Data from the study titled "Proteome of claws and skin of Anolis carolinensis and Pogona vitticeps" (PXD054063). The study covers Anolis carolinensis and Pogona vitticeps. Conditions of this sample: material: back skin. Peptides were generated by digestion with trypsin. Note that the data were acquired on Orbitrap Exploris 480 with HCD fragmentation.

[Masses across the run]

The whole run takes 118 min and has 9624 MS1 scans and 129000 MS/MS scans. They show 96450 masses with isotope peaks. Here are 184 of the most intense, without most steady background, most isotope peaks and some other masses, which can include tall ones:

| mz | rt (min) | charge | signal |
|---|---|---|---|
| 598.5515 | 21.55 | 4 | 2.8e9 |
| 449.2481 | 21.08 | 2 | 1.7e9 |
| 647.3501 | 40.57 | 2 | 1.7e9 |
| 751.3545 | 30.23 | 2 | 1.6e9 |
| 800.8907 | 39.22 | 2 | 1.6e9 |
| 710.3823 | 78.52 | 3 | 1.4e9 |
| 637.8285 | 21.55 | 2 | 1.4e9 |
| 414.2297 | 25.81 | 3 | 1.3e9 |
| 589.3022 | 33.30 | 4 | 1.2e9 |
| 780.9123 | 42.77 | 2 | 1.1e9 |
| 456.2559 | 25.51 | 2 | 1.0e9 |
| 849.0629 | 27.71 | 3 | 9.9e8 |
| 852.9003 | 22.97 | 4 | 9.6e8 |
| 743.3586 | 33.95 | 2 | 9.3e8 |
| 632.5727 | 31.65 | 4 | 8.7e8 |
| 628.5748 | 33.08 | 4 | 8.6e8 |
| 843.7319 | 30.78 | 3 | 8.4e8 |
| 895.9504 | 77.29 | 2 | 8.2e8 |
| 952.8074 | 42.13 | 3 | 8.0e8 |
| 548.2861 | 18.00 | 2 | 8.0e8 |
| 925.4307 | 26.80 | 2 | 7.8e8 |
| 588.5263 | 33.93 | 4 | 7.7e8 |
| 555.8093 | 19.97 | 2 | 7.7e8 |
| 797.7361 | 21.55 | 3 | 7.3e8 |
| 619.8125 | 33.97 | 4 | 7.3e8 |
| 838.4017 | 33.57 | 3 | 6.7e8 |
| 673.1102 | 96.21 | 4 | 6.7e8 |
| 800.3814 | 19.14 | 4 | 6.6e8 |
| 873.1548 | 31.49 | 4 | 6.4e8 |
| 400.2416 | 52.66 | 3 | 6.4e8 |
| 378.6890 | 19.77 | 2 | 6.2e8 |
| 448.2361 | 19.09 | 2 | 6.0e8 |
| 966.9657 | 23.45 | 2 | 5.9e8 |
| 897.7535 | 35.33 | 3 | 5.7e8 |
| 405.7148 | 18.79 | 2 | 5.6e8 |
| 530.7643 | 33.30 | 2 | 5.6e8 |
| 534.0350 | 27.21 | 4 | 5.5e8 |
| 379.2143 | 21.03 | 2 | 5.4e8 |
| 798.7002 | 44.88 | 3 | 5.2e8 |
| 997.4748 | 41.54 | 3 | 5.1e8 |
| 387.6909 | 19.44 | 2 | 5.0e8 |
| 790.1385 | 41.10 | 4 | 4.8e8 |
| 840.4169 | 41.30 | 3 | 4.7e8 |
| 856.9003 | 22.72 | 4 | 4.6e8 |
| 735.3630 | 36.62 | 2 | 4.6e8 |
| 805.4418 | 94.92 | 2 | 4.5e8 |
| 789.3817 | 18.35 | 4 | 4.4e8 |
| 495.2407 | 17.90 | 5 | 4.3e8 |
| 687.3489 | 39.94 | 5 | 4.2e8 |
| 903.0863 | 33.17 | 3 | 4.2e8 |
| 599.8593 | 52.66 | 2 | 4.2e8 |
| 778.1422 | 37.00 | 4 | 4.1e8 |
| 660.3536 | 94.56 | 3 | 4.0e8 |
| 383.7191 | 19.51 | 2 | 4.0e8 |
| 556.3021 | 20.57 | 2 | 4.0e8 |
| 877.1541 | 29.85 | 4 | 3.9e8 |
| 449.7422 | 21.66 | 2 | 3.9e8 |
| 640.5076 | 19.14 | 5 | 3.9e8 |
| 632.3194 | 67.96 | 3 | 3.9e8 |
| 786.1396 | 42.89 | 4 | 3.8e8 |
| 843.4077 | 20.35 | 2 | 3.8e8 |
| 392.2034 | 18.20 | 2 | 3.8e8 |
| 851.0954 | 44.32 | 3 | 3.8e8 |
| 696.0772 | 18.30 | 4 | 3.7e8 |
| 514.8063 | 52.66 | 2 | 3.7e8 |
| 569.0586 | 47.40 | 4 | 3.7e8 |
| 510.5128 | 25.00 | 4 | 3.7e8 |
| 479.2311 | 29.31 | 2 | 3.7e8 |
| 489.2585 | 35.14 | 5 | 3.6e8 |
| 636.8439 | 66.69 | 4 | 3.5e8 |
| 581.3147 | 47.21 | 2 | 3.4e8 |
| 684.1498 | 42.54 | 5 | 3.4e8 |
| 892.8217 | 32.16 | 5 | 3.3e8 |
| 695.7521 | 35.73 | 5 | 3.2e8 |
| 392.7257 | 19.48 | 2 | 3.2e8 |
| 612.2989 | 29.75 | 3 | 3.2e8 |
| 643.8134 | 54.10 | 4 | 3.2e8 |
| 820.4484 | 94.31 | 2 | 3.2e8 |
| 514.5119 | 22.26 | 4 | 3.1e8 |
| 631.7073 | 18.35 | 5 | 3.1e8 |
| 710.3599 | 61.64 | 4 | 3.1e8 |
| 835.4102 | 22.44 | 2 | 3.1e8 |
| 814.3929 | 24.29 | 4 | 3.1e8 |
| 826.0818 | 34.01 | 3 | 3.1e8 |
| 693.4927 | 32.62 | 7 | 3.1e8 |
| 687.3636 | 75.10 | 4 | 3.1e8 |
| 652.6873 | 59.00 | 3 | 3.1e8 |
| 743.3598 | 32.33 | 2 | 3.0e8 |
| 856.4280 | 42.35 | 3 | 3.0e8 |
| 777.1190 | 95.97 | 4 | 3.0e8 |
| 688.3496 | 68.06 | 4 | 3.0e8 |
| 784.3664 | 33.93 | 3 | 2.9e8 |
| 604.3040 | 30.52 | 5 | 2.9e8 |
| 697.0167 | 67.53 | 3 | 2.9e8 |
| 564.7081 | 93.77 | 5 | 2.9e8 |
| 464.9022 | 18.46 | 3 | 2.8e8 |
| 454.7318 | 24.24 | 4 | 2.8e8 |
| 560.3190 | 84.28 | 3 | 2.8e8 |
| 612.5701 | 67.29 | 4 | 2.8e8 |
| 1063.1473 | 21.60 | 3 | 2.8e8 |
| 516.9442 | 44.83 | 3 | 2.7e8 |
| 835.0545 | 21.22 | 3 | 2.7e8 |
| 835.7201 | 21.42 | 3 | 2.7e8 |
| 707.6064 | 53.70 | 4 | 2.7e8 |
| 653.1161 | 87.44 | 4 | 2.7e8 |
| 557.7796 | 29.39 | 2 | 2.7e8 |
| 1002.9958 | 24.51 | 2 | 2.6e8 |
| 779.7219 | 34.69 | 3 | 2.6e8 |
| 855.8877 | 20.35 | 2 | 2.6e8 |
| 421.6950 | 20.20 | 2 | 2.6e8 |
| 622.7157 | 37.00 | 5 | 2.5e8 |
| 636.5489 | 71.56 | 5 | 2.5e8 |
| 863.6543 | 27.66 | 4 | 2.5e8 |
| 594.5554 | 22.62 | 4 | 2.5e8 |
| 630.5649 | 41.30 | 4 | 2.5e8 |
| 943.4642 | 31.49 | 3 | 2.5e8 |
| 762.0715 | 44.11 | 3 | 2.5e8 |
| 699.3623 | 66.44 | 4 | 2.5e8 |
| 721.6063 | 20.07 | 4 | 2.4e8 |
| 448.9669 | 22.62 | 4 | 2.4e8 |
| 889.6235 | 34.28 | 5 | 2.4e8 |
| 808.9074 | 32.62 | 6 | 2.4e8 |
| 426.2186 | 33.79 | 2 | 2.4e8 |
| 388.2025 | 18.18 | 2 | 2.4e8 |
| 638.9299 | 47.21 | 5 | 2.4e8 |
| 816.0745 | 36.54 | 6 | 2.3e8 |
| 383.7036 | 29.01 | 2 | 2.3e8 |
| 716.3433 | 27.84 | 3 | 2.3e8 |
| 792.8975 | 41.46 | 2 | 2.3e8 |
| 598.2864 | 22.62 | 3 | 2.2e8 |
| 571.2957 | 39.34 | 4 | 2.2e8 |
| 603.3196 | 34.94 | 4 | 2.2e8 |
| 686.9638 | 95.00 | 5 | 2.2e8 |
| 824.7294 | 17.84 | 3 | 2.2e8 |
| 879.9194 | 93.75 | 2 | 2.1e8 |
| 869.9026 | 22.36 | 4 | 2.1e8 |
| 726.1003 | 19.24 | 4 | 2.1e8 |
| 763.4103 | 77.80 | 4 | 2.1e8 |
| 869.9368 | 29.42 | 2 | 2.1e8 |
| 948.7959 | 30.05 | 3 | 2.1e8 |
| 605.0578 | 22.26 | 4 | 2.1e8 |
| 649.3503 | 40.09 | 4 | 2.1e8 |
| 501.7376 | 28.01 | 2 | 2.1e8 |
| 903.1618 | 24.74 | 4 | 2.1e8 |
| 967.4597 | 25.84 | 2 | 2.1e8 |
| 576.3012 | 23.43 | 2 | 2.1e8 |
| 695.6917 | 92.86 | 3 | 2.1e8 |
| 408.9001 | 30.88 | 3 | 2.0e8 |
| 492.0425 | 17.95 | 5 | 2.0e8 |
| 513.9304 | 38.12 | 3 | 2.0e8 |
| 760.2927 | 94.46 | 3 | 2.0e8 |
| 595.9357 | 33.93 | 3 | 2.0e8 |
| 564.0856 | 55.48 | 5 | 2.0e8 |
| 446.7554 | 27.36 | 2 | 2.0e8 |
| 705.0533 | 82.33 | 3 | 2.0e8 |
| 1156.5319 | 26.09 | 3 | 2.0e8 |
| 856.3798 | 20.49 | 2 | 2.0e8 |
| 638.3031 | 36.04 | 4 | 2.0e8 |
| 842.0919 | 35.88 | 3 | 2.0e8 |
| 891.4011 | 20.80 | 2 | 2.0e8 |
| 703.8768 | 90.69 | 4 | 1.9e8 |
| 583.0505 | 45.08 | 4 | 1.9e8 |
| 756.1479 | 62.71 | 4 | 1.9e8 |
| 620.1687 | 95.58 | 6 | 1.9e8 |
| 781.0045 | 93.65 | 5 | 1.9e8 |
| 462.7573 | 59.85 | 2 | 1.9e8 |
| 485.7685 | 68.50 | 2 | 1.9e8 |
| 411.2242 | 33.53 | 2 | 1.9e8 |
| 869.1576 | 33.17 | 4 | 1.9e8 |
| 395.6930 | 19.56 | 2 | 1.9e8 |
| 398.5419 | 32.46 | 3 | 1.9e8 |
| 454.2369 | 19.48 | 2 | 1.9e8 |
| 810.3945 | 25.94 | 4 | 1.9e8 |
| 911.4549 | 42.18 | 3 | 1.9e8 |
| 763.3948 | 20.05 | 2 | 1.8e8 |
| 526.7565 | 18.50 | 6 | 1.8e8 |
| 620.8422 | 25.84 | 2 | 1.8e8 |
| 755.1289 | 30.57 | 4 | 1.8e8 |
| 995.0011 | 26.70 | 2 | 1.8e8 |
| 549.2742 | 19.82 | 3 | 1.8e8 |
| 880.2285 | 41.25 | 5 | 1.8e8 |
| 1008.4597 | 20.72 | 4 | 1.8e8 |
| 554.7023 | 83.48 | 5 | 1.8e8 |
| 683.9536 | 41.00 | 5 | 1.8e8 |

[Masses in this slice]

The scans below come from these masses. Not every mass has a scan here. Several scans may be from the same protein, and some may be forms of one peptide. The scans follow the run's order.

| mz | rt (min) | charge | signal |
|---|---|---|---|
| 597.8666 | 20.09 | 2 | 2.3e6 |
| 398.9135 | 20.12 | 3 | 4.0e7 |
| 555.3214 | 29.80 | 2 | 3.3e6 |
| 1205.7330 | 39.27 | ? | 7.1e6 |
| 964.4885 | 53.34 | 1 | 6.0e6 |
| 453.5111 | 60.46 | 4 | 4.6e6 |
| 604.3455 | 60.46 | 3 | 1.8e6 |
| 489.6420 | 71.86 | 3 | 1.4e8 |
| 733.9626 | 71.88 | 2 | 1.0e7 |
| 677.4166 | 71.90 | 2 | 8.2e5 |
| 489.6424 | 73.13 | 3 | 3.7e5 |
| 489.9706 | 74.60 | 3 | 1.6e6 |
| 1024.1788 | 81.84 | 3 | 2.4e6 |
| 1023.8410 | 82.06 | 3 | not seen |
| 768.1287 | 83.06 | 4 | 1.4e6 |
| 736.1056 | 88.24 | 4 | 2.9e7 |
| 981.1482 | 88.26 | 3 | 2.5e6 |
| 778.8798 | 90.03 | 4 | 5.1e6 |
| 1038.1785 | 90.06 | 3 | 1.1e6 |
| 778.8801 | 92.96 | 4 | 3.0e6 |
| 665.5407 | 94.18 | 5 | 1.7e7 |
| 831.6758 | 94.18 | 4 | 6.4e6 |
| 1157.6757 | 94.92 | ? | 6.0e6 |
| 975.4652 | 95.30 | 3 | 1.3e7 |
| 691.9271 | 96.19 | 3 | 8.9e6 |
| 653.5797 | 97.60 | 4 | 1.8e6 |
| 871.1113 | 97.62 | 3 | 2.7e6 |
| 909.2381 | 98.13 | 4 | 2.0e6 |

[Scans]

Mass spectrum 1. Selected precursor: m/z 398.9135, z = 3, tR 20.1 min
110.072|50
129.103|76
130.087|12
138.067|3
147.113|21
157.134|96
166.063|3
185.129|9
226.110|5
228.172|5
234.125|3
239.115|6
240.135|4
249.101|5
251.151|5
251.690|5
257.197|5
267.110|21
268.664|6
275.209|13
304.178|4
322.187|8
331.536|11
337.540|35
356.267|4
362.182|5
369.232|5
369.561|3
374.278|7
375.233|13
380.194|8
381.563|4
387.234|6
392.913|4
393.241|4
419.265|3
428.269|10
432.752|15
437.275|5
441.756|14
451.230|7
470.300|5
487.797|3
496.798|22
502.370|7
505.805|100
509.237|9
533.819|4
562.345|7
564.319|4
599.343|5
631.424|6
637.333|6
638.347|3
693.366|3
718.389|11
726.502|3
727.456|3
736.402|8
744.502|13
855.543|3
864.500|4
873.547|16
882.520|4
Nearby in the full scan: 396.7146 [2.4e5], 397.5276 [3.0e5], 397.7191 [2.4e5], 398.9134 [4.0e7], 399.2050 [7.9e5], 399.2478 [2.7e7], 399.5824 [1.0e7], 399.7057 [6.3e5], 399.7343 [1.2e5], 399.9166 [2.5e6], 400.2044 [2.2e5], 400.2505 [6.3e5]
Plausible peptides:
#1 AIHELEKVKK (99%)
Annotation:
ion	m/z
y8²⁺	505.805
a2	157.134
y1-H2O	129.103
immonium H	110.072
y8³⁺	337.540
y8-H2O²⁺	496.798
y1	147.113
int(HE)	267.110
y7	873.547
y2	275.209
y9³⁺	375.233
y6	744.502
y1-NH3	130.087
y7-H2O²⁺	428.269
int(HELE)	509.237
b2	185.129
b3	322.187
int(IHE)	380.194
y3	374.278
b4	451.230
y4	502.370
y9²⁺	562.345
y5	631.424
int(HE-CO)	239.115
int(LEKV)	470.300
y7²⁺	437.275
int(IHE-H2O)	362.182
int(KV)	228.172
y2-H2O	257.197
int(IH)	251.151
y4²⁺	251.690
int(HE-H2O)	249.101
p-NH3³⁺	393.241
y3-H2O	356.267
b5	564.319
b3-H2O	304.178
p-H2O³⁺	392.913
b6	693.366
y7-H2O	855.543

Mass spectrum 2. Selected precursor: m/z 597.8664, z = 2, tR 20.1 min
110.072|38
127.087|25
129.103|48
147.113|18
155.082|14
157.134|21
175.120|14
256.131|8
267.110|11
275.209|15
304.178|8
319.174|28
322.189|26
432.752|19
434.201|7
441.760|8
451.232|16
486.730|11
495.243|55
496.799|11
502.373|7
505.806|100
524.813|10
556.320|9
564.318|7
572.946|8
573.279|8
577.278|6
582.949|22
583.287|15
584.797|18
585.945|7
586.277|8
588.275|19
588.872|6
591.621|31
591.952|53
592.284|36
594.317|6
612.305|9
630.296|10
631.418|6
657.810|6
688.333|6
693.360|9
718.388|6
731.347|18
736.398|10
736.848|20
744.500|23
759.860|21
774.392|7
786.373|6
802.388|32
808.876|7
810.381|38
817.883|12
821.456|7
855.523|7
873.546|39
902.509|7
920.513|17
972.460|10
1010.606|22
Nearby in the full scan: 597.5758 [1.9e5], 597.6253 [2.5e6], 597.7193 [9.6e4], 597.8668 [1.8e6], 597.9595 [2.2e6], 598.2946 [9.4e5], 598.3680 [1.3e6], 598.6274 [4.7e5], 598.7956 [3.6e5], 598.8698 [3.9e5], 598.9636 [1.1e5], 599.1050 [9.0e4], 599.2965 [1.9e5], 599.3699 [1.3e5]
Same neutral mass as scan 1, in a different charge state and at about the same time. Recurring here: scan 1's b6, y1, y2, y4, y5, y6, y7 and y8²⁺.
Plausible peptides:
#1 AIHELEKVKK (99%)
Annotation:
ion	m/z
y8²⁺	505.806
y1-H2O	129.103
y7	873.546
immonium H	110.072
b3	322.189
y6	744.500
y8	1010.606
a2	157.134
y1	147.113
b4	451.232
y2	275.209
y8-H2O²⁺	496.799
b9²⁺	524.813
b6	693.360
b3-H2O	304.178
y4	502.373
b5	564.318
b7	821.456
b8-H2O	902.509
y5	631.418

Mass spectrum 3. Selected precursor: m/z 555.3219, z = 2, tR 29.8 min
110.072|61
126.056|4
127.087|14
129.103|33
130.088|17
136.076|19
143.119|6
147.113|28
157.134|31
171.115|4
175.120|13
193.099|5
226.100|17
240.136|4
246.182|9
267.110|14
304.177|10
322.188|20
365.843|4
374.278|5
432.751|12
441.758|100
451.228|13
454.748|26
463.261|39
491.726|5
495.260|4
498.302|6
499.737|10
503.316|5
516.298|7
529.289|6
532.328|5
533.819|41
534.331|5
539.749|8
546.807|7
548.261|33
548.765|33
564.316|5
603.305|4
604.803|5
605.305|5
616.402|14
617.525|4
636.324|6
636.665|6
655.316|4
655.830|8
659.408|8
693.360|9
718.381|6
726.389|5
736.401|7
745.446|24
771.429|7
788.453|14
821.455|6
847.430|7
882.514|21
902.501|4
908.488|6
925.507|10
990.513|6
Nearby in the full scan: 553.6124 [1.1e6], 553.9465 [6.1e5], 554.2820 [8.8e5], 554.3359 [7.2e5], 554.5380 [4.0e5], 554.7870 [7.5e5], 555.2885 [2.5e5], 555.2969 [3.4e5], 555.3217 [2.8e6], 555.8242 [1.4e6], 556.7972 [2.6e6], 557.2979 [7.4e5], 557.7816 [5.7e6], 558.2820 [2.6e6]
Against scan 2, the neutral mass is about 85.09 Da lighter. Shared peaks include scan 2's b3, b4, b5, b6 and y1. Moved by the same mass, divided by the ion's charge: that scan's y6 to 659.408 (y5 here), y7 to 788.453 (y6 here), y8 to 925.507 (y7 here), y8²⁺ to 463.261 (y7²⁺ here).
Plausible peptides:
#1 AIHELEK(+43.01)VK (85%)
#2 something unlisted (15%)
Annotation:
ion	m/z
immonium H	110.072
y7²⁺	463.261
y1-H2O	129.103
a2	157.134
y1	147.113
y7-NH3²⁺	454.748
b3	322.188
y1-NH3	130.088
y6	788.453
b4	451.228
y7	925.507
b3-H2O	304.177
y2	246.182
b6	693.360
y5	659.408
y6-NH3	771.429
p-NH3²⁺	546.807
b7-NH3	847.430
y7-NH3	908.488
b5	564.316

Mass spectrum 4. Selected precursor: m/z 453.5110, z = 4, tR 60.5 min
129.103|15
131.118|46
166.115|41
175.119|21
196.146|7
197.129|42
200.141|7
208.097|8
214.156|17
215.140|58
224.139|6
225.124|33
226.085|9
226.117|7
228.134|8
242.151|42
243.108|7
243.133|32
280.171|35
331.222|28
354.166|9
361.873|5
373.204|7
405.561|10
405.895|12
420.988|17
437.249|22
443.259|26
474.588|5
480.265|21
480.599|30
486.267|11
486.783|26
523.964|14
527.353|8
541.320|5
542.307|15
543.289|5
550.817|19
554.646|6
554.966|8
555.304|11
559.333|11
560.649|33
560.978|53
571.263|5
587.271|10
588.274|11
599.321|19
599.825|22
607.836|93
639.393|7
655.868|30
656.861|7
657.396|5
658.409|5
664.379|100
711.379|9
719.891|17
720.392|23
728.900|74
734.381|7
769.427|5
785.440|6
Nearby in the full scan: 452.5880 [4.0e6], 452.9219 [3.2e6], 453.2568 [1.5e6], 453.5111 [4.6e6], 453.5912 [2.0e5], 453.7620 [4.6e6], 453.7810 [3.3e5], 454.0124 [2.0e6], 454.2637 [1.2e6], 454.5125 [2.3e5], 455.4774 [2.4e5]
Plausible peptides:
#1 IQLELNQVKADIDRR (99%)
Annotation:
ion	m/z
y11²⁺	664.379
y10²⁺	607.836
y12²⁺	728.900
int(LE-CO)	215.140
b2	242.151
y2²⁺	166.115
y4²⁺	280.171
b2-NH3	225.124
int(LE)	243.133
y11-NH3²⁺	655.868
y2	331.222
y11³⁺	443.259
y8²⁺	486.783
y12-NH3²⁺	720.392
y10-NH3²⁺ 13C	599.825
y7²⁺	437.249
y1	175.119
y9²⁺	550.817
y10-NH3²⁺	599.321
y12-H2O²⁺	719.891
a2	214.156
y4-NH3	542.307
y13³⁺	523.964
y10³⁺ 13C	405.895
y4	559.333
y12³⁺	486.267
y10³⁺	405.561
int(LN)	228.134
y6²⁺	373.204
int(NQ)	243.108
int(KA)	200.141
b2-H2O	224.139
y13²⁺	785.440
y4-H2O	541.320

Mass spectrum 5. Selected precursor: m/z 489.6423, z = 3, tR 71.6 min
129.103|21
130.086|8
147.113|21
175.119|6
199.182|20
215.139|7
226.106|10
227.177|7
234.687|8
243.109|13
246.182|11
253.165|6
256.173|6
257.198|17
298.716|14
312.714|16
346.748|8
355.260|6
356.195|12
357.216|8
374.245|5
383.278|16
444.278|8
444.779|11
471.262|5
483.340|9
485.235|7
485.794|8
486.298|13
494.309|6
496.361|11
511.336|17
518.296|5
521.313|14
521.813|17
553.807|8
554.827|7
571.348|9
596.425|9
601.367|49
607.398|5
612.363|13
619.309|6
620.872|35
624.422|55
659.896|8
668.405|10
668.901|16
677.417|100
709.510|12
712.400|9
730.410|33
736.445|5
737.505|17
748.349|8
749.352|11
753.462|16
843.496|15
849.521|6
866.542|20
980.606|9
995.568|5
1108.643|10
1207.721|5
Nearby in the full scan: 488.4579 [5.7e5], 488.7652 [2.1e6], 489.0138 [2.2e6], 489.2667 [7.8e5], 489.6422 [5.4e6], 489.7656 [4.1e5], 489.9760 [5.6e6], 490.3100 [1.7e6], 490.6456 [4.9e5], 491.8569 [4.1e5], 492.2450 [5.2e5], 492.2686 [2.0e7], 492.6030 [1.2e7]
Plausible peptides:
#1 ILRIQLELNQVK (99%)
Annotation:
ion	m/z
y11²⁺	677.417
b5	624.422
y5	601.367
y10²⁺	620.872
y6	730.410
y1	147.113
y1-H2O	129.103
b7	866.542
a2	199.182
b6	737.505
int(LRIQ)	511.336
y11-NH3²⁺	668.901
b3	383.278
b5²⁺	312.714
y7	843.496
int(NQ)	243.109
y10-NH3²⁺	612.363
a6	709.510
int(LNQ)	356.195
y2	246.182
b4	496.361
y11-H2O²⁺	668.405
a5	596.425
y6-H2O	712.400
y1-NH3	130.086
y3-NH3	357.216
b2	227.177
int(ELNQ)	485.235
b7-NH3	849.521
b5-NH3	607.398
y4-NH3	471.262
y3	374.245

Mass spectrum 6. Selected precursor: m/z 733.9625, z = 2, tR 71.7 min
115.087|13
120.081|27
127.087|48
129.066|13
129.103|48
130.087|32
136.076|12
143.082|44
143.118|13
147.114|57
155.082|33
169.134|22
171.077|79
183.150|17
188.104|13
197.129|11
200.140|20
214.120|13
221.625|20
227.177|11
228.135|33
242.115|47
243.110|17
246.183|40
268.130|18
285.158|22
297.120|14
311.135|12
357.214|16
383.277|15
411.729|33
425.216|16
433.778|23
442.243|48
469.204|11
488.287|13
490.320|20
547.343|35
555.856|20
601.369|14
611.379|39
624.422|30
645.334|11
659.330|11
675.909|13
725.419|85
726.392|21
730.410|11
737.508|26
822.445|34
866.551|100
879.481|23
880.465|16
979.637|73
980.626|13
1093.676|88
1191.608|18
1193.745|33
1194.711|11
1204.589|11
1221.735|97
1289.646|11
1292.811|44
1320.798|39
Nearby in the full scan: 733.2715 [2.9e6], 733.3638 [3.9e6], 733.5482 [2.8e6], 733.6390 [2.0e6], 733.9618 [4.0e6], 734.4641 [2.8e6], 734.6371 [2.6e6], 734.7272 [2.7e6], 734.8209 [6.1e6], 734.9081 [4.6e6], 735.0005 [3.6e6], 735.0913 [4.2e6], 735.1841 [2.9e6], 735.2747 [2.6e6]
Same neutral mass as scan 5, at another charge and at about the same time. The peaks in common include scan 5's b3, b5, b6, b7, y1, y2, y5 and y6.
Plausible peptides:
#1 ILRIQLELNQVK (99%)
Annotation:
ion	m/z
b7	866.551
b10	1221.735
b9	1093.676
b8	979.637
y1	147.114
y1-H2O	129.103
a11	1292.811
y2	246.183
b10²⁺	611.379
b11	1320.798
b9²⁺	547.343
int(LN)	228.135
a10	1193.745
y1-NH3	130.087
b5	624.422
b6	737.508
b7²⁺	433.778
b8²⁺	490.320
int(LN-CO)	200.140
int(NQ)	243.110
y3-NH3	357.214
b3	383.277
y5	601.369
y4	488.287
b2	227.177
y6	730.410

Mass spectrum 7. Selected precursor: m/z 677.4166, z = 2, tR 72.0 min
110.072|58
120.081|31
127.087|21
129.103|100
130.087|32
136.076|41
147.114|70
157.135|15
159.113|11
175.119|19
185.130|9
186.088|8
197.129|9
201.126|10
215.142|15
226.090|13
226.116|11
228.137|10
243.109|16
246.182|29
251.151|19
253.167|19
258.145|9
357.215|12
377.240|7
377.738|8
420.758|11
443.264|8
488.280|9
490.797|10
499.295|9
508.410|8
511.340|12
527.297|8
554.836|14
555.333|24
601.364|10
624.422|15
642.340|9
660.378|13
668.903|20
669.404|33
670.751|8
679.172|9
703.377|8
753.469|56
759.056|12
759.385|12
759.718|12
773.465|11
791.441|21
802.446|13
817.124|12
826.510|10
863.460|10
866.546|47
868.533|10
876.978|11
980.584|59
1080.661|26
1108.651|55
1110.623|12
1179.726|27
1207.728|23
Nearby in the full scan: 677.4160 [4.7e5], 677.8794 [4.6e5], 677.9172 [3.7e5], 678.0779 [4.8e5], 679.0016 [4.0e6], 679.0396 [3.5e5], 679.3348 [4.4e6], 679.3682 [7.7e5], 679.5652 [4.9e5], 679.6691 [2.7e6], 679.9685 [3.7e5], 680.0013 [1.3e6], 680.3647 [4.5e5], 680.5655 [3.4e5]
Against scan 5, this peptide measures about 113.09 Da lighter. The peaks in common include scan 5's y1, y2 and y5. Shifted by that mass: scan 5's b5 to 511.340 (b4 here), b6 to 624.422 (b5 here), b7 to 753.469 (b6 here).
Plausible peptides:
#1 LRIQLELNQVK (99%)
Annotation:
ion	m/z
y1-H2O	129.103
y1	147.114
b8	980.584
b6	753.469
b9	1108.651
b7	866.546
y1-NH3	130.087
y2	246.182
a10	1179.726
a9	1080.661
b10	1207.728
p-NH3²⁺	668.903
b2-NH3	253.167
b5	624.422
b9²⁺	554.836
y3-NH3	357.215
b4	511.340
y5	601.364
b8²⁺	490.797
y4	488.280
b6²⁺	377.240

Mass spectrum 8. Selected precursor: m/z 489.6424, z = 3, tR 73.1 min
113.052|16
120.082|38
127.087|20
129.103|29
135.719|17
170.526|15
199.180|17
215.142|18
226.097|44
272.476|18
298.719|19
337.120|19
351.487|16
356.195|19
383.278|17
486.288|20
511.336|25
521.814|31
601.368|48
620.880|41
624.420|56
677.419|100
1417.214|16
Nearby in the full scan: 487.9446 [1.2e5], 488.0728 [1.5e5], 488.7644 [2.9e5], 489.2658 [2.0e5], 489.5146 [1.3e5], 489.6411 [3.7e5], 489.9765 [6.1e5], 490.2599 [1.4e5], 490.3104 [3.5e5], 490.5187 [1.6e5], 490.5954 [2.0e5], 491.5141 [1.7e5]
Same precursor as scan 5, but 2 min later. Shared peaks include that scan's b3, b5, y5, y10²⁺ and y11²⁺.
Plausible peptides:
#1 ILRIQLELNQVK (99%)
Annotation:
ion	m/z
y11²⁺	677.419
b5	624.420
y5	601.368
y10²⁺	620.880
y1-H2O	129.103
int(LRIQ)	511.336
y8²⁺	486.288
int(LNQ)	356.195
b3	383.278
a2	199.180

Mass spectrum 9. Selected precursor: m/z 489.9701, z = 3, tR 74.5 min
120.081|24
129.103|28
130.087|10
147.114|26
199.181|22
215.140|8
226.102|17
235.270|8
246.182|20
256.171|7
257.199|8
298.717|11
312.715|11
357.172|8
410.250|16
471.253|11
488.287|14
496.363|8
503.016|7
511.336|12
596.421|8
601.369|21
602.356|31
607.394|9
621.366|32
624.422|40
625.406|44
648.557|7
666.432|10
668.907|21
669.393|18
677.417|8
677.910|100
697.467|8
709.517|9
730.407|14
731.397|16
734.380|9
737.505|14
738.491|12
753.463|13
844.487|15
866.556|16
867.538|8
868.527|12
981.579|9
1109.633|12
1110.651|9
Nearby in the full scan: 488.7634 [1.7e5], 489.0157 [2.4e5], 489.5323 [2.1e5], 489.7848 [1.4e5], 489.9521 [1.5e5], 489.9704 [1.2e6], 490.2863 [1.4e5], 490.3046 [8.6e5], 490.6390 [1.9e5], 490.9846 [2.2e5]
Plausible peptides:
#1 ILRIQLELN(+0.98)QVK (15%)
#2 ILRIQLELNQ(+0.98)VK (10%)
#3 something unlisted (75%)
Annotation for the first candidate:
ion	m/z
y11²⁺	677.910
b5	624.422
y10²⁺	621.366
y5	602.356
y1-H2O	129.103
y1	147.114
a2	199.181
y11-H2O²⁺	668.907
y2	246.182
y11-NH3²⁺	669.393
y6	731.397
b7	866.556
y7	844.487
b6	737.505
int(LRIQ)	511.336
b5²⁺	312.715
y1-NH3	130.087
b5-NH3	607.394
b4	496.363

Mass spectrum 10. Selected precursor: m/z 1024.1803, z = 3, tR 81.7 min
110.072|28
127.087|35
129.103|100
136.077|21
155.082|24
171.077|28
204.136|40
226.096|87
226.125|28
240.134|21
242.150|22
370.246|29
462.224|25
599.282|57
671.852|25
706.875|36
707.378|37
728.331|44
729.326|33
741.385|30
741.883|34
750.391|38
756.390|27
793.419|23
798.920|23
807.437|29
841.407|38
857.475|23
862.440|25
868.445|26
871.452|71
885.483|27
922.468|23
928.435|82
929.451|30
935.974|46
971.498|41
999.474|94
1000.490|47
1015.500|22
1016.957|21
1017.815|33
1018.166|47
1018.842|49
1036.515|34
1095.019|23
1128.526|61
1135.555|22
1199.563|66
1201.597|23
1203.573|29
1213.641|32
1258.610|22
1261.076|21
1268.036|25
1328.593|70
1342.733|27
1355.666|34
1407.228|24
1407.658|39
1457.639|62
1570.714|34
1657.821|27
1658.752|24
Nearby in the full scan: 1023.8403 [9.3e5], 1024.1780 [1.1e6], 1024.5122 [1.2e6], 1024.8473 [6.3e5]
Plausible peptides:
#1 KQIEQEKSELQASLEEAEASLEHEEGK picked at isotope +1 (90%)
Annotation:
ion	m/z
y1-H2O	129.103
y9	999.474
y8	928.435
b15²⁺	871.452
y12	1328.593
y11	1199.563
y13	1457.639
y10	1128.526
y5	599.282
p-NH3³⁺	1018.166
b16²⁺	935.974
y6	728.331
b8	971.498
y2	204.136
y7	841.407
b13²⁺	750.391
b12²⁺ 13C	707.378
b12²⁺	706.875
y14	1570.714
b13-NH3²⁺	741.883
y13²⁺	729.326
p-H2O³⁺	1017.815
b10	1213.641
b13-H2O²⁺	741.385
b3	370.246
immonium H	110.072
b6	756.390
b15-H2O²⁺	862.440
y4	462.224
int(QI)	242.150
b2-NH3	240.134

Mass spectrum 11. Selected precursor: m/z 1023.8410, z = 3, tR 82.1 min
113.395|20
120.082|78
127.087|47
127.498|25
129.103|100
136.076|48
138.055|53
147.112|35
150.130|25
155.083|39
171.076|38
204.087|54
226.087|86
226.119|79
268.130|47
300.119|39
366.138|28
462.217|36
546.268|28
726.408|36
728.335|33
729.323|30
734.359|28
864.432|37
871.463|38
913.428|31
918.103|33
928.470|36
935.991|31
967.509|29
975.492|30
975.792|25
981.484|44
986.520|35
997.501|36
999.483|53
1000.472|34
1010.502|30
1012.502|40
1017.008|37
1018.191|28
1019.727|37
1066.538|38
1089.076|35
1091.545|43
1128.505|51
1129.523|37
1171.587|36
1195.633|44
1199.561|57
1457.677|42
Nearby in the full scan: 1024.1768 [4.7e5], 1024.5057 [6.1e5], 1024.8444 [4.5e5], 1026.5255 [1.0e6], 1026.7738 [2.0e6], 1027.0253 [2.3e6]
Plausible peptides:
#1 KQIEQEKSELQASLEEAEASLEHEEGK (90%)
Annotation:
ion	m/z
y1-H2O	129.103
y11	1199.561
y9	999.483
y10	1128.505
b10-H2O	1195.633
b15²⁺	871.463
b21²⁺	1171.587
y4	462.217
y1	147.112
y6	728.335
b16²⁺	935.991
y13²⁺	729.323

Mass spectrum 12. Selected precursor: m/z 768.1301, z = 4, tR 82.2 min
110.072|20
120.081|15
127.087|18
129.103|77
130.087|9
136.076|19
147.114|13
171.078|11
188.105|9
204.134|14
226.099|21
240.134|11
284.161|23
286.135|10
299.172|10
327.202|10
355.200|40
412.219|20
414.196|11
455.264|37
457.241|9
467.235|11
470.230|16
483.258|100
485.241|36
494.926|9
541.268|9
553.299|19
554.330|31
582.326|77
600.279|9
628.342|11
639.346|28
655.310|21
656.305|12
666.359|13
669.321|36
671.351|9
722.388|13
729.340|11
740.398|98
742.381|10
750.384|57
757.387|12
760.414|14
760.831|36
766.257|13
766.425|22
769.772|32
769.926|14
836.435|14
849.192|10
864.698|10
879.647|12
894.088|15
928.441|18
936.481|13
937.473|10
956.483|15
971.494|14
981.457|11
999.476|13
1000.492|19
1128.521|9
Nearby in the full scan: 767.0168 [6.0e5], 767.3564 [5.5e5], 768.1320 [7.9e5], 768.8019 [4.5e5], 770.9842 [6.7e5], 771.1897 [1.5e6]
The same neutral mass as scan 11, at another charge and at about the same time. Shared peaks include that scan's y1, y9 and y10.
Plausible peptides:
#1 KQIEQEKSELQASLEEAEASLEHEEGK (90%)
Annotation:
ion	m/z
y1-H2O	129.103
b13²⁺	750.384
immonium H	110.072
y8	928.441
b17²⁺	971.494
y2	204.134
y9	999.476
y1	147.114
y9-H2O	981.457
b2-NH3	240.134
y20³⁺	729.340
y10	1128.521
b11²⁺	671.351
y11²⁺	600.279
y1-NH3	130.087

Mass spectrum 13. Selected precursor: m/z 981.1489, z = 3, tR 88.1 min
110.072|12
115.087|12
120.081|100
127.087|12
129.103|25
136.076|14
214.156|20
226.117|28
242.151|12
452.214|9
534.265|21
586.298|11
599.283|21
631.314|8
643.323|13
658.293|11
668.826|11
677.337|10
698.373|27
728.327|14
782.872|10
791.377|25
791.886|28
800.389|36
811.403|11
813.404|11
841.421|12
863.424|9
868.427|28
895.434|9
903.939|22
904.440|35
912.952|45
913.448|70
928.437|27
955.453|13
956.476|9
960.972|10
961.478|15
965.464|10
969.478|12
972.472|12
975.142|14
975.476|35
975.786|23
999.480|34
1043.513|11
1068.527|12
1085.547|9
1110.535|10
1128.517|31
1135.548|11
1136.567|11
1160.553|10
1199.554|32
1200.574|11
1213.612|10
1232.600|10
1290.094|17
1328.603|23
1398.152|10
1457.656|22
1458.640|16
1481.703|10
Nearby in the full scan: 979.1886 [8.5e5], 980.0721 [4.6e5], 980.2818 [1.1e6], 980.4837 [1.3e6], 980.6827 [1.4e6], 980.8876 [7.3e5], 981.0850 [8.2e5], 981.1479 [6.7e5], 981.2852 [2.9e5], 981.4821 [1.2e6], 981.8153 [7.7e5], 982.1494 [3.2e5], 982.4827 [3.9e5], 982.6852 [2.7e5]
Against scan 12, the neutral mass is about 128.07 Da lighter. Shared peaks include that scan's y8, y9 and y10.
Plausible peptides:
#1 QIEQEKSELQASLEEAEASLEHEEGK (90%)
Annotation:
ion	m/z
p-NH3³⁺	975.476
y9	999.480
y11	1199.554
y10	1128.517
y8	928.437
y1-H2O	129.103
y12	1328.603
y13	1457.656
y5	599.283
b9-H2O²⁺	534.265
a2	214.156
p-H2O³⁺	975.142
y6	728.327
b8-NH3	955.453
y7	841.421
b2	242.151
b9-NH3	1068.527
immonium H	110.072
b8	972.472
b25²⁺	1398.152
b10	1213.612
b12-H2O²⁺	677.337
b9	1085.547
b15-NH3²⁺	863.424

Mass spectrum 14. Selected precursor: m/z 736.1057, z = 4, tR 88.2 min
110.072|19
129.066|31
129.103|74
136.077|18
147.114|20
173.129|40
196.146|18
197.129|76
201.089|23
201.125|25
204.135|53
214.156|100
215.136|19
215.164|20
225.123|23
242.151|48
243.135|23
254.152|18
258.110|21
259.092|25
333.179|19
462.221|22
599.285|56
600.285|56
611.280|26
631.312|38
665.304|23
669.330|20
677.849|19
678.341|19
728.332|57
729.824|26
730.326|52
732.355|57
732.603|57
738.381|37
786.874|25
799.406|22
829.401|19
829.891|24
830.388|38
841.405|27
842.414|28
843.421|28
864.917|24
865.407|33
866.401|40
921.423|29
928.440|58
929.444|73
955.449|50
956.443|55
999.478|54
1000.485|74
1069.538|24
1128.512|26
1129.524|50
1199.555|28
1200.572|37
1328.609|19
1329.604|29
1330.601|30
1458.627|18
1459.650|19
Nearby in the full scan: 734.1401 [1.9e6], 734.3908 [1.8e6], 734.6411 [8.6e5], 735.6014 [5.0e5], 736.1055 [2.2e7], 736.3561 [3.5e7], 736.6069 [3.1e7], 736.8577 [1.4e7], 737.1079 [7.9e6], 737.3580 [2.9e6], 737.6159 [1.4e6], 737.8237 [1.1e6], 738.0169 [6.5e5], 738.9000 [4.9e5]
The same neutral mass as scan 13, in a different charge state and at about the same time. The peaks in common include scan 13's y5, y6, y7, y8, y9, y10, y11 and y12.
Plausible peptides:
#1 QIEQEKSELQASLEEAEASLEHEEGK (99%)
Annotation:
ion	m/z
a2	214.156
y1-H2O	129.103
y8	928.440
y6	728.332
y11²⁺	600.285
y5	599.285
y9	999.478
y2	204.135
b8-NH3	955.449
b2	242.151
b6-H2O	738.381
y12 13C2	1330.601
y12 13C	1329.604
y11	1199.555
b7	843.421
y7 13C	842.414
y7	841.405
y10	1128.512
b5-NH3	611.280
y16²⁺	864.917
b2-NH3	225.123
y4	462.221
y1	147.114
y3	333.179
immonium H	110.072
y15²⁺	829.401
y12	1328.609

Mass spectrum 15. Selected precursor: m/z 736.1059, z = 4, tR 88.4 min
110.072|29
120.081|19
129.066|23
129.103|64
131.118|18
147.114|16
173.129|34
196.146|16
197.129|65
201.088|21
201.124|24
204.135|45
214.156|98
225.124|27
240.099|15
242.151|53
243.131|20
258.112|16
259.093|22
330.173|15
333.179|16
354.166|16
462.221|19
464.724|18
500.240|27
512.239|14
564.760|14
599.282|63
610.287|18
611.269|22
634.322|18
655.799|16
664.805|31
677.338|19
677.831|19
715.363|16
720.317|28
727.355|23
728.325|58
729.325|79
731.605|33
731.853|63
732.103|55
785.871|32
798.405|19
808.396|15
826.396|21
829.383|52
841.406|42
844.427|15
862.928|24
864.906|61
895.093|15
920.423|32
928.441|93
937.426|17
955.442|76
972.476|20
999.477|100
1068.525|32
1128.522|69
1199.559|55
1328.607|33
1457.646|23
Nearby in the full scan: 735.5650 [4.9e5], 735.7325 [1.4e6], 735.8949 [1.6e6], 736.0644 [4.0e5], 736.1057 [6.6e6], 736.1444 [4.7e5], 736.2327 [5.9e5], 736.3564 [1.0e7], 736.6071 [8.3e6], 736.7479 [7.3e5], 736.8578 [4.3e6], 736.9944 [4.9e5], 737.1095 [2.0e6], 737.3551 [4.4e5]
Same precursor as scan 14 and at about the same time. Shared peaks include scan 14's y7, y8, y9, y10, y11, y12, y15²⁺ and y16²⁺.
Plausible peptides:
#1 QIEQEKSELQASLEEAEASLEHEEGK (99%)
Annotation:
ion	m/z
y9	999.477
a2	214.156
y8	928.441
y13²⁺	729.325
b8-NH3	955.442
y10	1128.522
y1-H2O	129.103
y5	599.282
p-NH3⁴⁺	731.853
y16²⁺	864.906
y6	728.325
p-NH3⁴⁺ 13C	732.103
y11	1199.559
b2	242.151
y15²⁺	829.383
y2	204.135
y7	841.406
int(SL-CO)	173.129
p-H2O⁴⁺	731.605
y12	1328.607
y14²⁺	785.871
b9-NH3	1068.525
y17-NH3²⁺	920.423
y12²⁺	664.805
immonium H	110.072
y13-H2O²⁺	720.317
b2-NH3	225.124
y9²⁺	500.240
int(SL)	201.124
b15-H2O²⁺	862.928
y13	1457.646
b5-NH3	611.269
int(EE)	259.093
b7-NH3	826.396
int(EA)	201.088
b8	972.476
b12-NH3²⁺	677.831
b12-H2O²⁺	677.338
y4	462.221
b14-H2O²⁺	798.405
b5-H2O	610.287
y8²⁺	464.724
b11-NH3²⁺	634.322
int(EQ)	258.112
y1	147.114
y12-H2O²⁺	655.799
y3	333.179
b3-NH3	354.166
int(EQ-H2O)	240.099
y10²⁺	564.760

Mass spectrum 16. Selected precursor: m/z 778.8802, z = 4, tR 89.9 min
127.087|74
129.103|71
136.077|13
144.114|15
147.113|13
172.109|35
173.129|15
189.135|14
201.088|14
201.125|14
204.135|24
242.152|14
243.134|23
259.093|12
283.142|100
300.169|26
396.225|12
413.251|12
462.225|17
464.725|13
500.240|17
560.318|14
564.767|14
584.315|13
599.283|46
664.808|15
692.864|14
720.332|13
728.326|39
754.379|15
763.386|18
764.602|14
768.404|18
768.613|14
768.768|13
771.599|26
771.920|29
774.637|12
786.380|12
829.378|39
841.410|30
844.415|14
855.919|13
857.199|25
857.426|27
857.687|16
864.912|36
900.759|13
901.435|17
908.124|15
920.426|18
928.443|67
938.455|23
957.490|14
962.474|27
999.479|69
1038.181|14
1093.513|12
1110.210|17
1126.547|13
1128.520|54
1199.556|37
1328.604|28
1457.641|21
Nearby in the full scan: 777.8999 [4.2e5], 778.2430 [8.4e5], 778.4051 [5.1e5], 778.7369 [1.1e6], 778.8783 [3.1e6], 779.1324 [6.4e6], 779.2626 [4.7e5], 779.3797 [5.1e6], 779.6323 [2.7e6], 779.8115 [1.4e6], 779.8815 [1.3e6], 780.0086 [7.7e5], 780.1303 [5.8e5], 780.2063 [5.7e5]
Relative to scan 11, the neutral mass is about 42.99 Da heavier. The peaks in common include that scan's y1, y4, y6, y9, y10 and y11. Shifted by that mass, divided by the ion's charge: that scan's b16²⁺ to 957.490.
Plausible peptides:
#1 (+43.01)-KQIEQEKSELQASLEEAEASLEHEEGK (80%)
#2 K(+43.01)QIEQEKSELQASLEEAEASLEHEEGK (5%)
Annotation for the first candidate:
ion	m/z
b2-NH3	283.142
y1-H2O	129.103
y9	999.479
y8	928.443
y10	1128.520
y5	599.283
y6	728.326
y15²⁺	829.378
y11	1199.556
y16²⁺	864.912
b1	172.109
y7	841.410
y12	1328.604
b2	300.169
y2	204.135
y25³⁺	938.455
int(IE)	243.134
y13	1457.641
b13-NH3²⁺	763.386
y17-NH3²⁺	920.426
y9²⁺	500.240
y4	462.225
int(SL-CO)	173.129
a1	144.114
y12²⁺	664.808
y10²⁺	564.767
b11²⁺	692.864
b16²⁺	957.490
int(EA)	201.088
int(QI)	242.152
p³⁺	1038.181
int(SL)	201.125
y13-H2O²⁺	720.332
y1	147.113
y24³⁺	900.759
b9-NH3	1126.547
y8²⁺	464.725
b3	413.251
int(EE)	259.093
y20²⁺	1093.513
p-NH3⁴⁺	774.637
b3-NH3	396.225

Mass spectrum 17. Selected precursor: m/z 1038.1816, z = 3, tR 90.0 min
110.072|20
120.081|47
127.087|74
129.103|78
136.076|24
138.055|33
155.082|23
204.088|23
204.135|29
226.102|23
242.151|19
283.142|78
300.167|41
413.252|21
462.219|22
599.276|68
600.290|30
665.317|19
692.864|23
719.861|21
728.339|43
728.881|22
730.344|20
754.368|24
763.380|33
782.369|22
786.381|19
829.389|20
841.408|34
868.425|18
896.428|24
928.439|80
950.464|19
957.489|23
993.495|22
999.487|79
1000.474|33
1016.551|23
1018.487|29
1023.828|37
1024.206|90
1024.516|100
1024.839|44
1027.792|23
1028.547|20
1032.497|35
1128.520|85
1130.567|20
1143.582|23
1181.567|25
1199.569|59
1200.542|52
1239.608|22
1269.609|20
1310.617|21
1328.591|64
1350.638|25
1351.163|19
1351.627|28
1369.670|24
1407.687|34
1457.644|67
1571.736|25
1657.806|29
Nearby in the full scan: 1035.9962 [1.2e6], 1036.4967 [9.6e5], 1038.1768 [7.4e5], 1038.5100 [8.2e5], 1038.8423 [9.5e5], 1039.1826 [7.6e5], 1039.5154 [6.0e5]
Relative to scan 11, this peptide measures about 43.02 Da heavier. Recurring here: scan 11's y4, y9, y10 and y11. Moved by the same mass, divided by the ion's charge: scan 11's b16²⁺ to 957.489.
Plausible peptides:
#1 K(+43.01)QIEQEKSELQASLEEAEASLEHEEGK (90%)
Annotation:
ion	m/z
y10	1128.520
y8	928.439
y9	999.487
y1-H2O	129.103
b2-NH3	283.142
y5	599.276
y13	1457.644
y12	1328.591
y11	1199.569
b2	300.167
p-NH3³⁺	1032.497
y7	841.408
b13-NH3²⁺	763.380
y11²⁺	600.290
y2	204.135
y24²⁺	1350.638
b11²⁺	692.864
b16²⁺	957.489
b9	1143.582
y4	462.219
b10-NH3	1239.608
b6-NH3	782.369
b12-NH3²⁺	719.861
b3	413.252
y15²⁺	829.389
immonium H	110.072
int(QI)	242.151

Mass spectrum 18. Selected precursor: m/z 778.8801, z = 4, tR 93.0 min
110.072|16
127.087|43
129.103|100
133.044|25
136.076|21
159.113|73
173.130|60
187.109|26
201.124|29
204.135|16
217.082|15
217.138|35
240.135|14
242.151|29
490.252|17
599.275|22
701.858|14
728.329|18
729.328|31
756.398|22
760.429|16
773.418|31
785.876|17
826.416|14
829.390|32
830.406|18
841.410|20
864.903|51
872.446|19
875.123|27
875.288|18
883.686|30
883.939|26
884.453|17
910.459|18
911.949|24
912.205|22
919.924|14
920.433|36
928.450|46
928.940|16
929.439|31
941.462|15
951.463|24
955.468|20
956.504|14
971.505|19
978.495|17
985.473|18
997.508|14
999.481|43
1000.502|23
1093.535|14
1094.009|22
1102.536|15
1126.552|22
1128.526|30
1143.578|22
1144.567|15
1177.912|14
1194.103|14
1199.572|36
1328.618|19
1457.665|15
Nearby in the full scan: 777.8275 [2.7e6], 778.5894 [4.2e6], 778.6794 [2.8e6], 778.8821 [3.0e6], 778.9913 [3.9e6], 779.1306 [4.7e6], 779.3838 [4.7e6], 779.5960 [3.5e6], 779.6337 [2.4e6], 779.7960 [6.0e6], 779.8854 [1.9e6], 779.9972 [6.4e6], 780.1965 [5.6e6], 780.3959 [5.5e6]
Plausible peptides: no peptide assigned

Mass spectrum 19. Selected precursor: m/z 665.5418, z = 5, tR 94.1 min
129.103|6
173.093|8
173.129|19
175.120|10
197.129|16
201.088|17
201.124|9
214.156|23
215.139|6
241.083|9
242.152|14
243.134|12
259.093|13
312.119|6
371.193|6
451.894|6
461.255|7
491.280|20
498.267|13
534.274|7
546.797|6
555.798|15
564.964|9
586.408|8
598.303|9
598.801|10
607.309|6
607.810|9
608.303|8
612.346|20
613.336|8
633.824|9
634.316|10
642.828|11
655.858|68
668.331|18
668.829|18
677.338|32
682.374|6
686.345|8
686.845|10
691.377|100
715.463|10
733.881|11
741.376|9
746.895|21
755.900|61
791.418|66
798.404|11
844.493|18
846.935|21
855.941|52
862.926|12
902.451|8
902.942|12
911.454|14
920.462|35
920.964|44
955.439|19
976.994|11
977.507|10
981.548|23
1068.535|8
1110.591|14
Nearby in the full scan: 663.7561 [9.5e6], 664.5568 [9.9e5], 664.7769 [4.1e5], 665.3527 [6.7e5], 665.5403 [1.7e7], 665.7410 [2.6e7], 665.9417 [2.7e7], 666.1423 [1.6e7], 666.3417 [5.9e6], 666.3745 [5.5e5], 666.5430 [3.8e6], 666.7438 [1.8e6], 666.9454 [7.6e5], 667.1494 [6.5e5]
Against scan 13, this peptide measures about 382.25 Da heavier. Shared peaks include scan 13's b2. Shifted by that mass: scan 13's y5 to 981.548 (y8 here), y6 to 1110.591 (y9 here).
Plausible peptides:
#1 QIEQEKSELQASLEEAEASLEHEEGKILR (99%)
Annotation:
ion	m/z
y12²⁺	691.377
y11²⁺	655.858
y14²⁺	791.418
y13²⁺	755.900
y15²⁺	855.941
y16²⁺ 13C	920.964
y16²⁺	920.462
b12-H2O²⁺	677.338
y8	981.548
a2	214.156
y13-H2O²⁺	746.895
y15-H2O²⁺	846.935
y10²⁺	612.346
y8²⁺	491.280
int(SL-CO)	173.129
b8-NH3	955.439
y7	844.493
int(EA)	201.088
y9²⁺	555.798
y9	1110.591
y16-H2O²⁺	911.454
b2	242.152
int(EE)	259.093
int(IE)	243.134
b15-H2O²⁺	862.926
b13-H2O²⁺	733.881
b11²⁺	642.828
b14-H2O²⁺	798.404
b12²⁺ 13C	686.845
b11-NH3²⁺	634.316
y1	175.120
b10-NH3²⁺	598.801
b10²⁺ 13C	607.810
int(EE-H2O)	241.083
int(SL)	201.124
b10-H2O²⁺	598.303
b11-H2O²⁺	633.824
b12²⁺	686.345
b9-NH3	1068.535
y5	586.408
int(EA-CO)	173.093
b9-H2O²⁺	534.274
y12³⁺	461.255
y9-H2O²⁺	546.797
b10²⁺	607.309
b3	371.193
y12-H2O²⁺	682.374
int(IE-CO)	215.139

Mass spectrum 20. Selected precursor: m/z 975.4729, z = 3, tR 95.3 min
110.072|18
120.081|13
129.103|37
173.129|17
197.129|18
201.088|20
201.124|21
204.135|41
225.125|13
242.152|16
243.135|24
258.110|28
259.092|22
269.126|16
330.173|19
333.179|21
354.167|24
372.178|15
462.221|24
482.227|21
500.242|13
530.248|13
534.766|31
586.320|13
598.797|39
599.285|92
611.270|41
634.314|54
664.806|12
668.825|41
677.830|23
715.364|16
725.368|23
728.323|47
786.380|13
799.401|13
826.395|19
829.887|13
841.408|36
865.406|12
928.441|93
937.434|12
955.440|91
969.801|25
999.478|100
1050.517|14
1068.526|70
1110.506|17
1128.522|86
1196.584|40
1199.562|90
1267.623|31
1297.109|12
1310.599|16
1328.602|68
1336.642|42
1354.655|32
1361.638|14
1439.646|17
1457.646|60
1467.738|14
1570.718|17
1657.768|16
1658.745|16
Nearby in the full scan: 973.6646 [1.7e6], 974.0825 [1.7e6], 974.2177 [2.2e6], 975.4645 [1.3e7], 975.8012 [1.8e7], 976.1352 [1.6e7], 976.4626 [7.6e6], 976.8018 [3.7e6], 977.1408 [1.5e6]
Relative to scan 14, this peptide measures about 17.00 Da lighter. The peaks in common include scan 14's y5, y6, y7, y8, y9, y10, y11 and y12.
Plausible peptides:
#1 (-17.03)-QIEQEKSELQASLEEAEASLEHEEGK (90%)
Annotation:
ion	m/z
y9	999.478
y8	928.441
y5	599.285
b8	955.440
y11	1199.562
y10	1128.522
b9	1068.526
y12	1328.602
y13	1457.646
b11²⁺	634.314
y6	728.323
b12-H2O	1336.642
b12-H2O²⁺	668.825
y2	204.135
b5	611.270
b10	1196.584
b10²⁺	598.797
y1-H2O	129.103
y7	841.408
b12	1354.655
b11	1267.623
b9²⁺	534.766
int(EQ)	258.110
y4	462.221
b3	354.167
int(IE)	243.135
b12²⁺	677.830
b13-H2O²⁺	725.368
int(EE)	259.092
y3	333.179
b4	482.227
int(SL)	201.124
int(EA)	201.088
b7	826.395
immonium H	110.072
a2	197.129
y10-H2O	1110.506
int(SL-CO)	173.129
y13-H2O	1439.646
y14	1570.718
int(LQ)	242.152
y12-H2O	1310.599
y15	1657.768
int(LEE)	372.178
b13	1467.738
b9-H2O	1050.517
b2	225.125
y9²⁺	500.242
b8-H2O	937.434
y12²⁺	664.806

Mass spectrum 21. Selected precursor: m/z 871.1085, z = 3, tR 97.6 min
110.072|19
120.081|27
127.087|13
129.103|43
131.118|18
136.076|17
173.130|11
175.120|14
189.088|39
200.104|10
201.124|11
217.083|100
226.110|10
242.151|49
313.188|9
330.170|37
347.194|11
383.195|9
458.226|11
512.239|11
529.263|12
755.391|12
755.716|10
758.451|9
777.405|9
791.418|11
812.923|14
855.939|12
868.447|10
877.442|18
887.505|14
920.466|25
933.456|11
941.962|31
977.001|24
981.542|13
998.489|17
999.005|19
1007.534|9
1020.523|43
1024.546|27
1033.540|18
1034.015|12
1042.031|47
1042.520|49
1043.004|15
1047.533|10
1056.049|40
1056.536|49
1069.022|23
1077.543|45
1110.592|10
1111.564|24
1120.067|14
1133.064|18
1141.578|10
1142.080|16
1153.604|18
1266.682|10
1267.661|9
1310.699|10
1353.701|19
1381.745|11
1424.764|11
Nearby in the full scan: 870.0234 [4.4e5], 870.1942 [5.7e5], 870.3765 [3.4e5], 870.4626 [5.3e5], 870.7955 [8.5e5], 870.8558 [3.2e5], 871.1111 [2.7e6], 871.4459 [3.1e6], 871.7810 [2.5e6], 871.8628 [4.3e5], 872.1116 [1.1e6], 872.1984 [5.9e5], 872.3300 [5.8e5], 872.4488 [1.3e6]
Plausible peptides:
#1 SELQASLEEAEASLEHEEGK(+43.01)ILR (75%)
#2 something unlisted (25%)
Annotation:
ion	m/z
b2	217.083
int(LQ)	242.151
y18²⁺	1042.031
y19²⁺	1077.543
a2	189.088
b3	330.170
y16²⁺	941.962
y8	1024.546
y19-NH3²⁺	1069.022
immonium H	110.072
y11	1353.701
y15²⁺	877.442
y9	1153.604
y20-NH3²⁺	1133.064
y17²⁺	998.489
y20²⁺ 13C	1142.080
y7	887.505
y1	175.120
y14²⁺	812.923
b5	529.263
y16-NH3²⁺	933.456
b5-NH3	512.239
y12	1424.764
b4	458.226
int(SL)	201.124
int(SL-CO)	173.130
y20²⁺	1141.578
y10	1266.682
y15-H2O²⁺	868.447
int(QA)	200.104
y6	758.451
y8-NH3	1007.534
y13²⁺	777.405
int(LQA)	313.188

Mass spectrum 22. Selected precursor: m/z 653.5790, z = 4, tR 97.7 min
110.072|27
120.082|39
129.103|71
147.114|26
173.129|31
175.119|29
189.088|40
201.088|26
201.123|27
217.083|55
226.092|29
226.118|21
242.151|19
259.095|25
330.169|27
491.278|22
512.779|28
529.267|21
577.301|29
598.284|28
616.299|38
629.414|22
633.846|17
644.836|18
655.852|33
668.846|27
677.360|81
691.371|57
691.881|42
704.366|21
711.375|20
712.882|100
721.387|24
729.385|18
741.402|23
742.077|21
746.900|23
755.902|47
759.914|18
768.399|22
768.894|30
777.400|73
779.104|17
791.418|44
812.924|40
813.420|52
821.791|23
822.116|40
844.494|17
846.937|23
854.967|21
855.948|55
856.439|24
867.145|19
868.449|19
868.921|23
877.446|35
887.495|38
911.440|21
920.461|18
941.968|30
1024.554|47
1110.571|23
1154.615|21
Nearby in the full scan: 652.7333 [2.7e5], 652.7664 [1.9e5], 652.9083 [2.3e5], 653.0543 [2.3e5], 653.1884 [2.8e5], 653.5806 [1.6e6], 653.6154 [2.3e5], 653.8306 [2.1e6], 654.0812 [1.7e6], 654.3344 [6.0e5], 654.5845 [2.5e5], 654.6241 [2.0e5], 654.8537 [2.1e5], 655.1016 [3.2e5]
Plausible peptides:
#1 SELQASLEEAEASLEHEEGK(+43.01)ILR (85%)
#2 something unlisted (15%)
Annotation:
ion	m/z
y12²⁺	712.882
y11²⁺	677.360
y13²⁺	777.400
b2	217.083
y14²⁺ 13C	813.420
y8	1024.554
y14²⁺	812.924
a2	189.088
y7	887.495
b6	616.299
y15²⁺	877.446
int(SL-CO)	173.129
y13-NH3²⁺	768.894
y16²⁺	941.968
y1	175.119
y9²⁺	577.301
b6-H2O	598.284
y8²⁺	512.779
int(SL)	201.123
b3	330.169
immonium H	110.072
y11-NH3²⁺	668.846
int(EA)	201.088
int(EE)	259.095
y15-NH3²⁺	868.921
y13-H2O²⁺	768.399
y5	629.414
b5	529.267
y12-NH3²⁺	704.366
b7-H2O	711.375
int(LQ)	242.151
y15-H2O²⁺	868.449
b7	729.385
y10²⁺	633.846

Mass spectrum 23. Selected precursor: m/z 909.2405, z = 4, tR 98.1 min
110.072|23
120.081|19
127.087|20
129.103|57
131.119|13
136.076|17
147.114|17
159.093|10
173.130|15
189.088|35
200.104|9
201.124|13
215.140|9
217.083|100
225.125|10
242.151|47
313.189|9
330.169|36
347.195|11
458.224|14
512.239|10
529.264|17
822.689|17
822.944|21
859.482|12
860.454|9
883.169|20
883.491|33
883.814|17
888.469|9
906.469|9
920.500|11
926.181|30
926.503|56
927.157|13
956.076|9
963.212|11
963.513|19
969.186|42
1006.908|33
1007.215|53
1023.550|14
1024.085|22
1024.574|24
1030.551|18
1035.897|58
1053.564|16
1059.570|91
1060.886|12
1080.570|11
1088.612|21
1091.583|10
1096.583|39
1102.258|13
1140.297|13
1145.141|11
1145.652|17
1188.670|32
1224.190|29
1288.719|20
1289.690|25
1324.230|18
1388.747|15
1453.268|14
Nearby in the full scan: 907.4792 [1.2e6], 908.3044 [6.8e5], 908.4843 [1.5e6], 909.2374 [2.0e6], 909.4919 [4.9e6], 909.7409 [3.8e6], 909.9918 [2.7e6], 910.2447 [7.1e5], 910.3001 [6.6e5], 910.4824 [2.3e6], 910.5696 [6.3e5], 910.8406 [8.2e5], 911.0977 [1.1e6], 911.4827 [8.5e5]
Against scan 22, this peptide measures about 1022.65 Da heavier. The peaks in common include scan 22's b2, b3 and b5. Shifted by that mass, divided by the ion's charge: scan 22's y8²⁺ to 1024.085 (y17²⁺ here), y9²⁺ to 1088.612 (y18²⁺ here), y11²⁺ to 1188.670 (y20²⁺ here), y12²⁺ to 1224.190 (y21²⁺ here), y13²⁺ to 1288.719 (y22²⁺ here).
Plausible peptides:
#1 SELQASLEEAEASLEHEEGKILRIQLELNQVK (90%)
Annotation:
ion	m/z
b2	217.083
y28³⁺	1059.570
y27³⁺	1035.897
y1-H2O	129.103
int(LQ)	242.151
y25³⁺	969.186
b3	330.169
a2	189.088
y20²⁺	1188.670
y24³⁺	926.181
y21²⁺	1224.190
immonium H	110.072
y17²⁺	1024.085
y18²⁺	1088.612
y23³⁺	883.169
y22²⁺	1288.719
y23²⁺	1324.230
b5	529.264
y19²⁺ 13C	1145.652
y1	147.114
int(SL-CO)	173.130
y24²⁺	1388.747
b4	458.224
y25²⁺	1453.268
int(SL)	201.124
y29³⁺	1102.258
y22³⁺	859.482
y19²⁺	1145.141
b5-NH3	512.239
int(LQA)	313.189
b24³⁺	888.469
int(QA)	200.104

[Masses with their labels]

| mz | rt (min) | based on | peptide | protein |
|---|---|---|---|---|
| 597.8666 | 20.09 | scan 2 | AIHELEKVKK | Myosin-4-like (A0ABM5FMB9) |
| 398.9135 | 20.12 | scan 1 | AIHELEKVKK | Myosin-4-like (A0ABM5FMB9) |
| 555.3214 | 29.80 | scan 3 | AIHELEK(+43.01)VK | Myosin-4-like (A0ABM5FMB9) |
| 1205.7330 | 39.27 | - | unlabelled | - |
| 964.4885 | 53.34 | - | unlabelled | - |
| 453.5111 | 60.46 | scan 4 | IQLELNQVKADIDRR | Myosin-4-like (A0ABM5FMB9) |
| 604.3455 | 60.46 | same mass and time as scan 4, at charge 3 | IQLELNQVKADIDRR | Myosin-4-like (A0ABM5FMB9) |
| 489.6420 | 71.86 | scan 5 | ILRIQLELNQVK | Myosin-4-like (A0ABM5FMB9) |
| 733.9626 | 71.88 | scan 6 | ILRIQLELNQVK | Myosin-4-like (A0ABM5FMB9) |
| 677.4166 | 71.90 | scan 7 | LRIQLELNQVK | Myosin-4-like (A0ABM5FMB9) |
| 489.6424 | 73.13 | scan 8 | ILRIQLELNQVK | Myosin-4-like (A0ABM5FMB9) |
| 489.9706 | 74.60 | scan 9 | ILRIQLELN(+0.98)QVK (only a guess) | Myosin-4-like (A0ABM5FMB9), if the peptide is right |
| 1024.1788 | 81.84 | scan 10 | KQIEQEKSELQASLEEAEASLEHEEGK picked at isotope +1 | Myosin-4-like (A0ABM5FMB9) |
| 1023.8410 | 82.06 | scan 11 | KQIEQEKSELQASLEEAEASLEHEEGK | Myosin-4-like (A0ABM5FMB9) |
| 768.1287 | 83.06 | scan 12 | KQIEQEKSELQASLEEAEASLEHEEGK | Myosin-4-like (A0ABM5FMB9) |
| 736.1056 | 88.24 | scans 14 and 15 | QIEQEKSELQASLEEAEASLEHEEGK | Myosin-4-like (A0ABM5FMB9) |
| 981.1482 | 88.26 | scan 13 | QIEQEKSELQASLEEAEASLEHEEGK | Myosin-4-like (A0ABM5FMB9) |
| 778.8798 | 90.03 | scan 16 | (+43.01)-KQIEQEKSELQASLEEAEASLEHEEGK (site uncertain) | Myosin-4-like (A0ABM5FMB9) |
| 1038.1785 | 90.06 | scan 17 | K(+43.01)QIEQEKSELQASLEEAEASLEHEEGK | Myosin-4-like (A0ABM5FMB9) |
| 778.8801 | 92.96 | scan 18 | unlabelled | - |
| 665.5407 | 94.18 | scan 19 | QIEQEKSELQASLEEAEASLEHEEGKILR | Myosin-4-like (A0ABM5FMB9) |
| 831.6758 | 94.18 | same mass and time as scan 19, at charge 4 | QIEQEKSELQASLEEAEASLEHEEGKILR | Myosin-4-like (A0ABM5FMB9) |
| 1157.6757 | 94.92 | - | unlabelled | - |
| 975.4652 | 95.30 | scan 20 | (-17.03)-QIEQEKSELQASLEEAEASLEHEEGK | Myosin-4-like (A0ABM5FMB9) |
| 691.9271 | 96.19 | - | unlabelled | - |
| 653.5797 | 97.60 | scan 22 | SELQASLEEAEASLEHEEGK(+43.01)ILR | Myosin-4-like (A0ABM5FMB9) |
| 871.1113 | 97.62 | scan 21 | SELQASLEEAEASLEHEEGK(+43.01)ILR (uncertain) | Myosin-4-like (A0ABM5FMB9), if the peptide is right |
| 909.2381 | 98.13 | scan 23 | SELQASLEEAEASLEHEEGKILRIQLELNQVK | Myosin-4-like (A0ABM5FMB9) |

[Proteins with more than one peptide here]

- Scans 1, 2, 3, 4, 5, 6, 7, 8, 10, 11, 12, 13, 14, 15, 16, 17, 19, 20, 22 and 23: 10 peptides of Myosin-4-like (LOC110075058, A0ABM5FMB9). These scans cover residues 1523-1576 of its 1936 residues. Scans 9 and 21 may belong here too.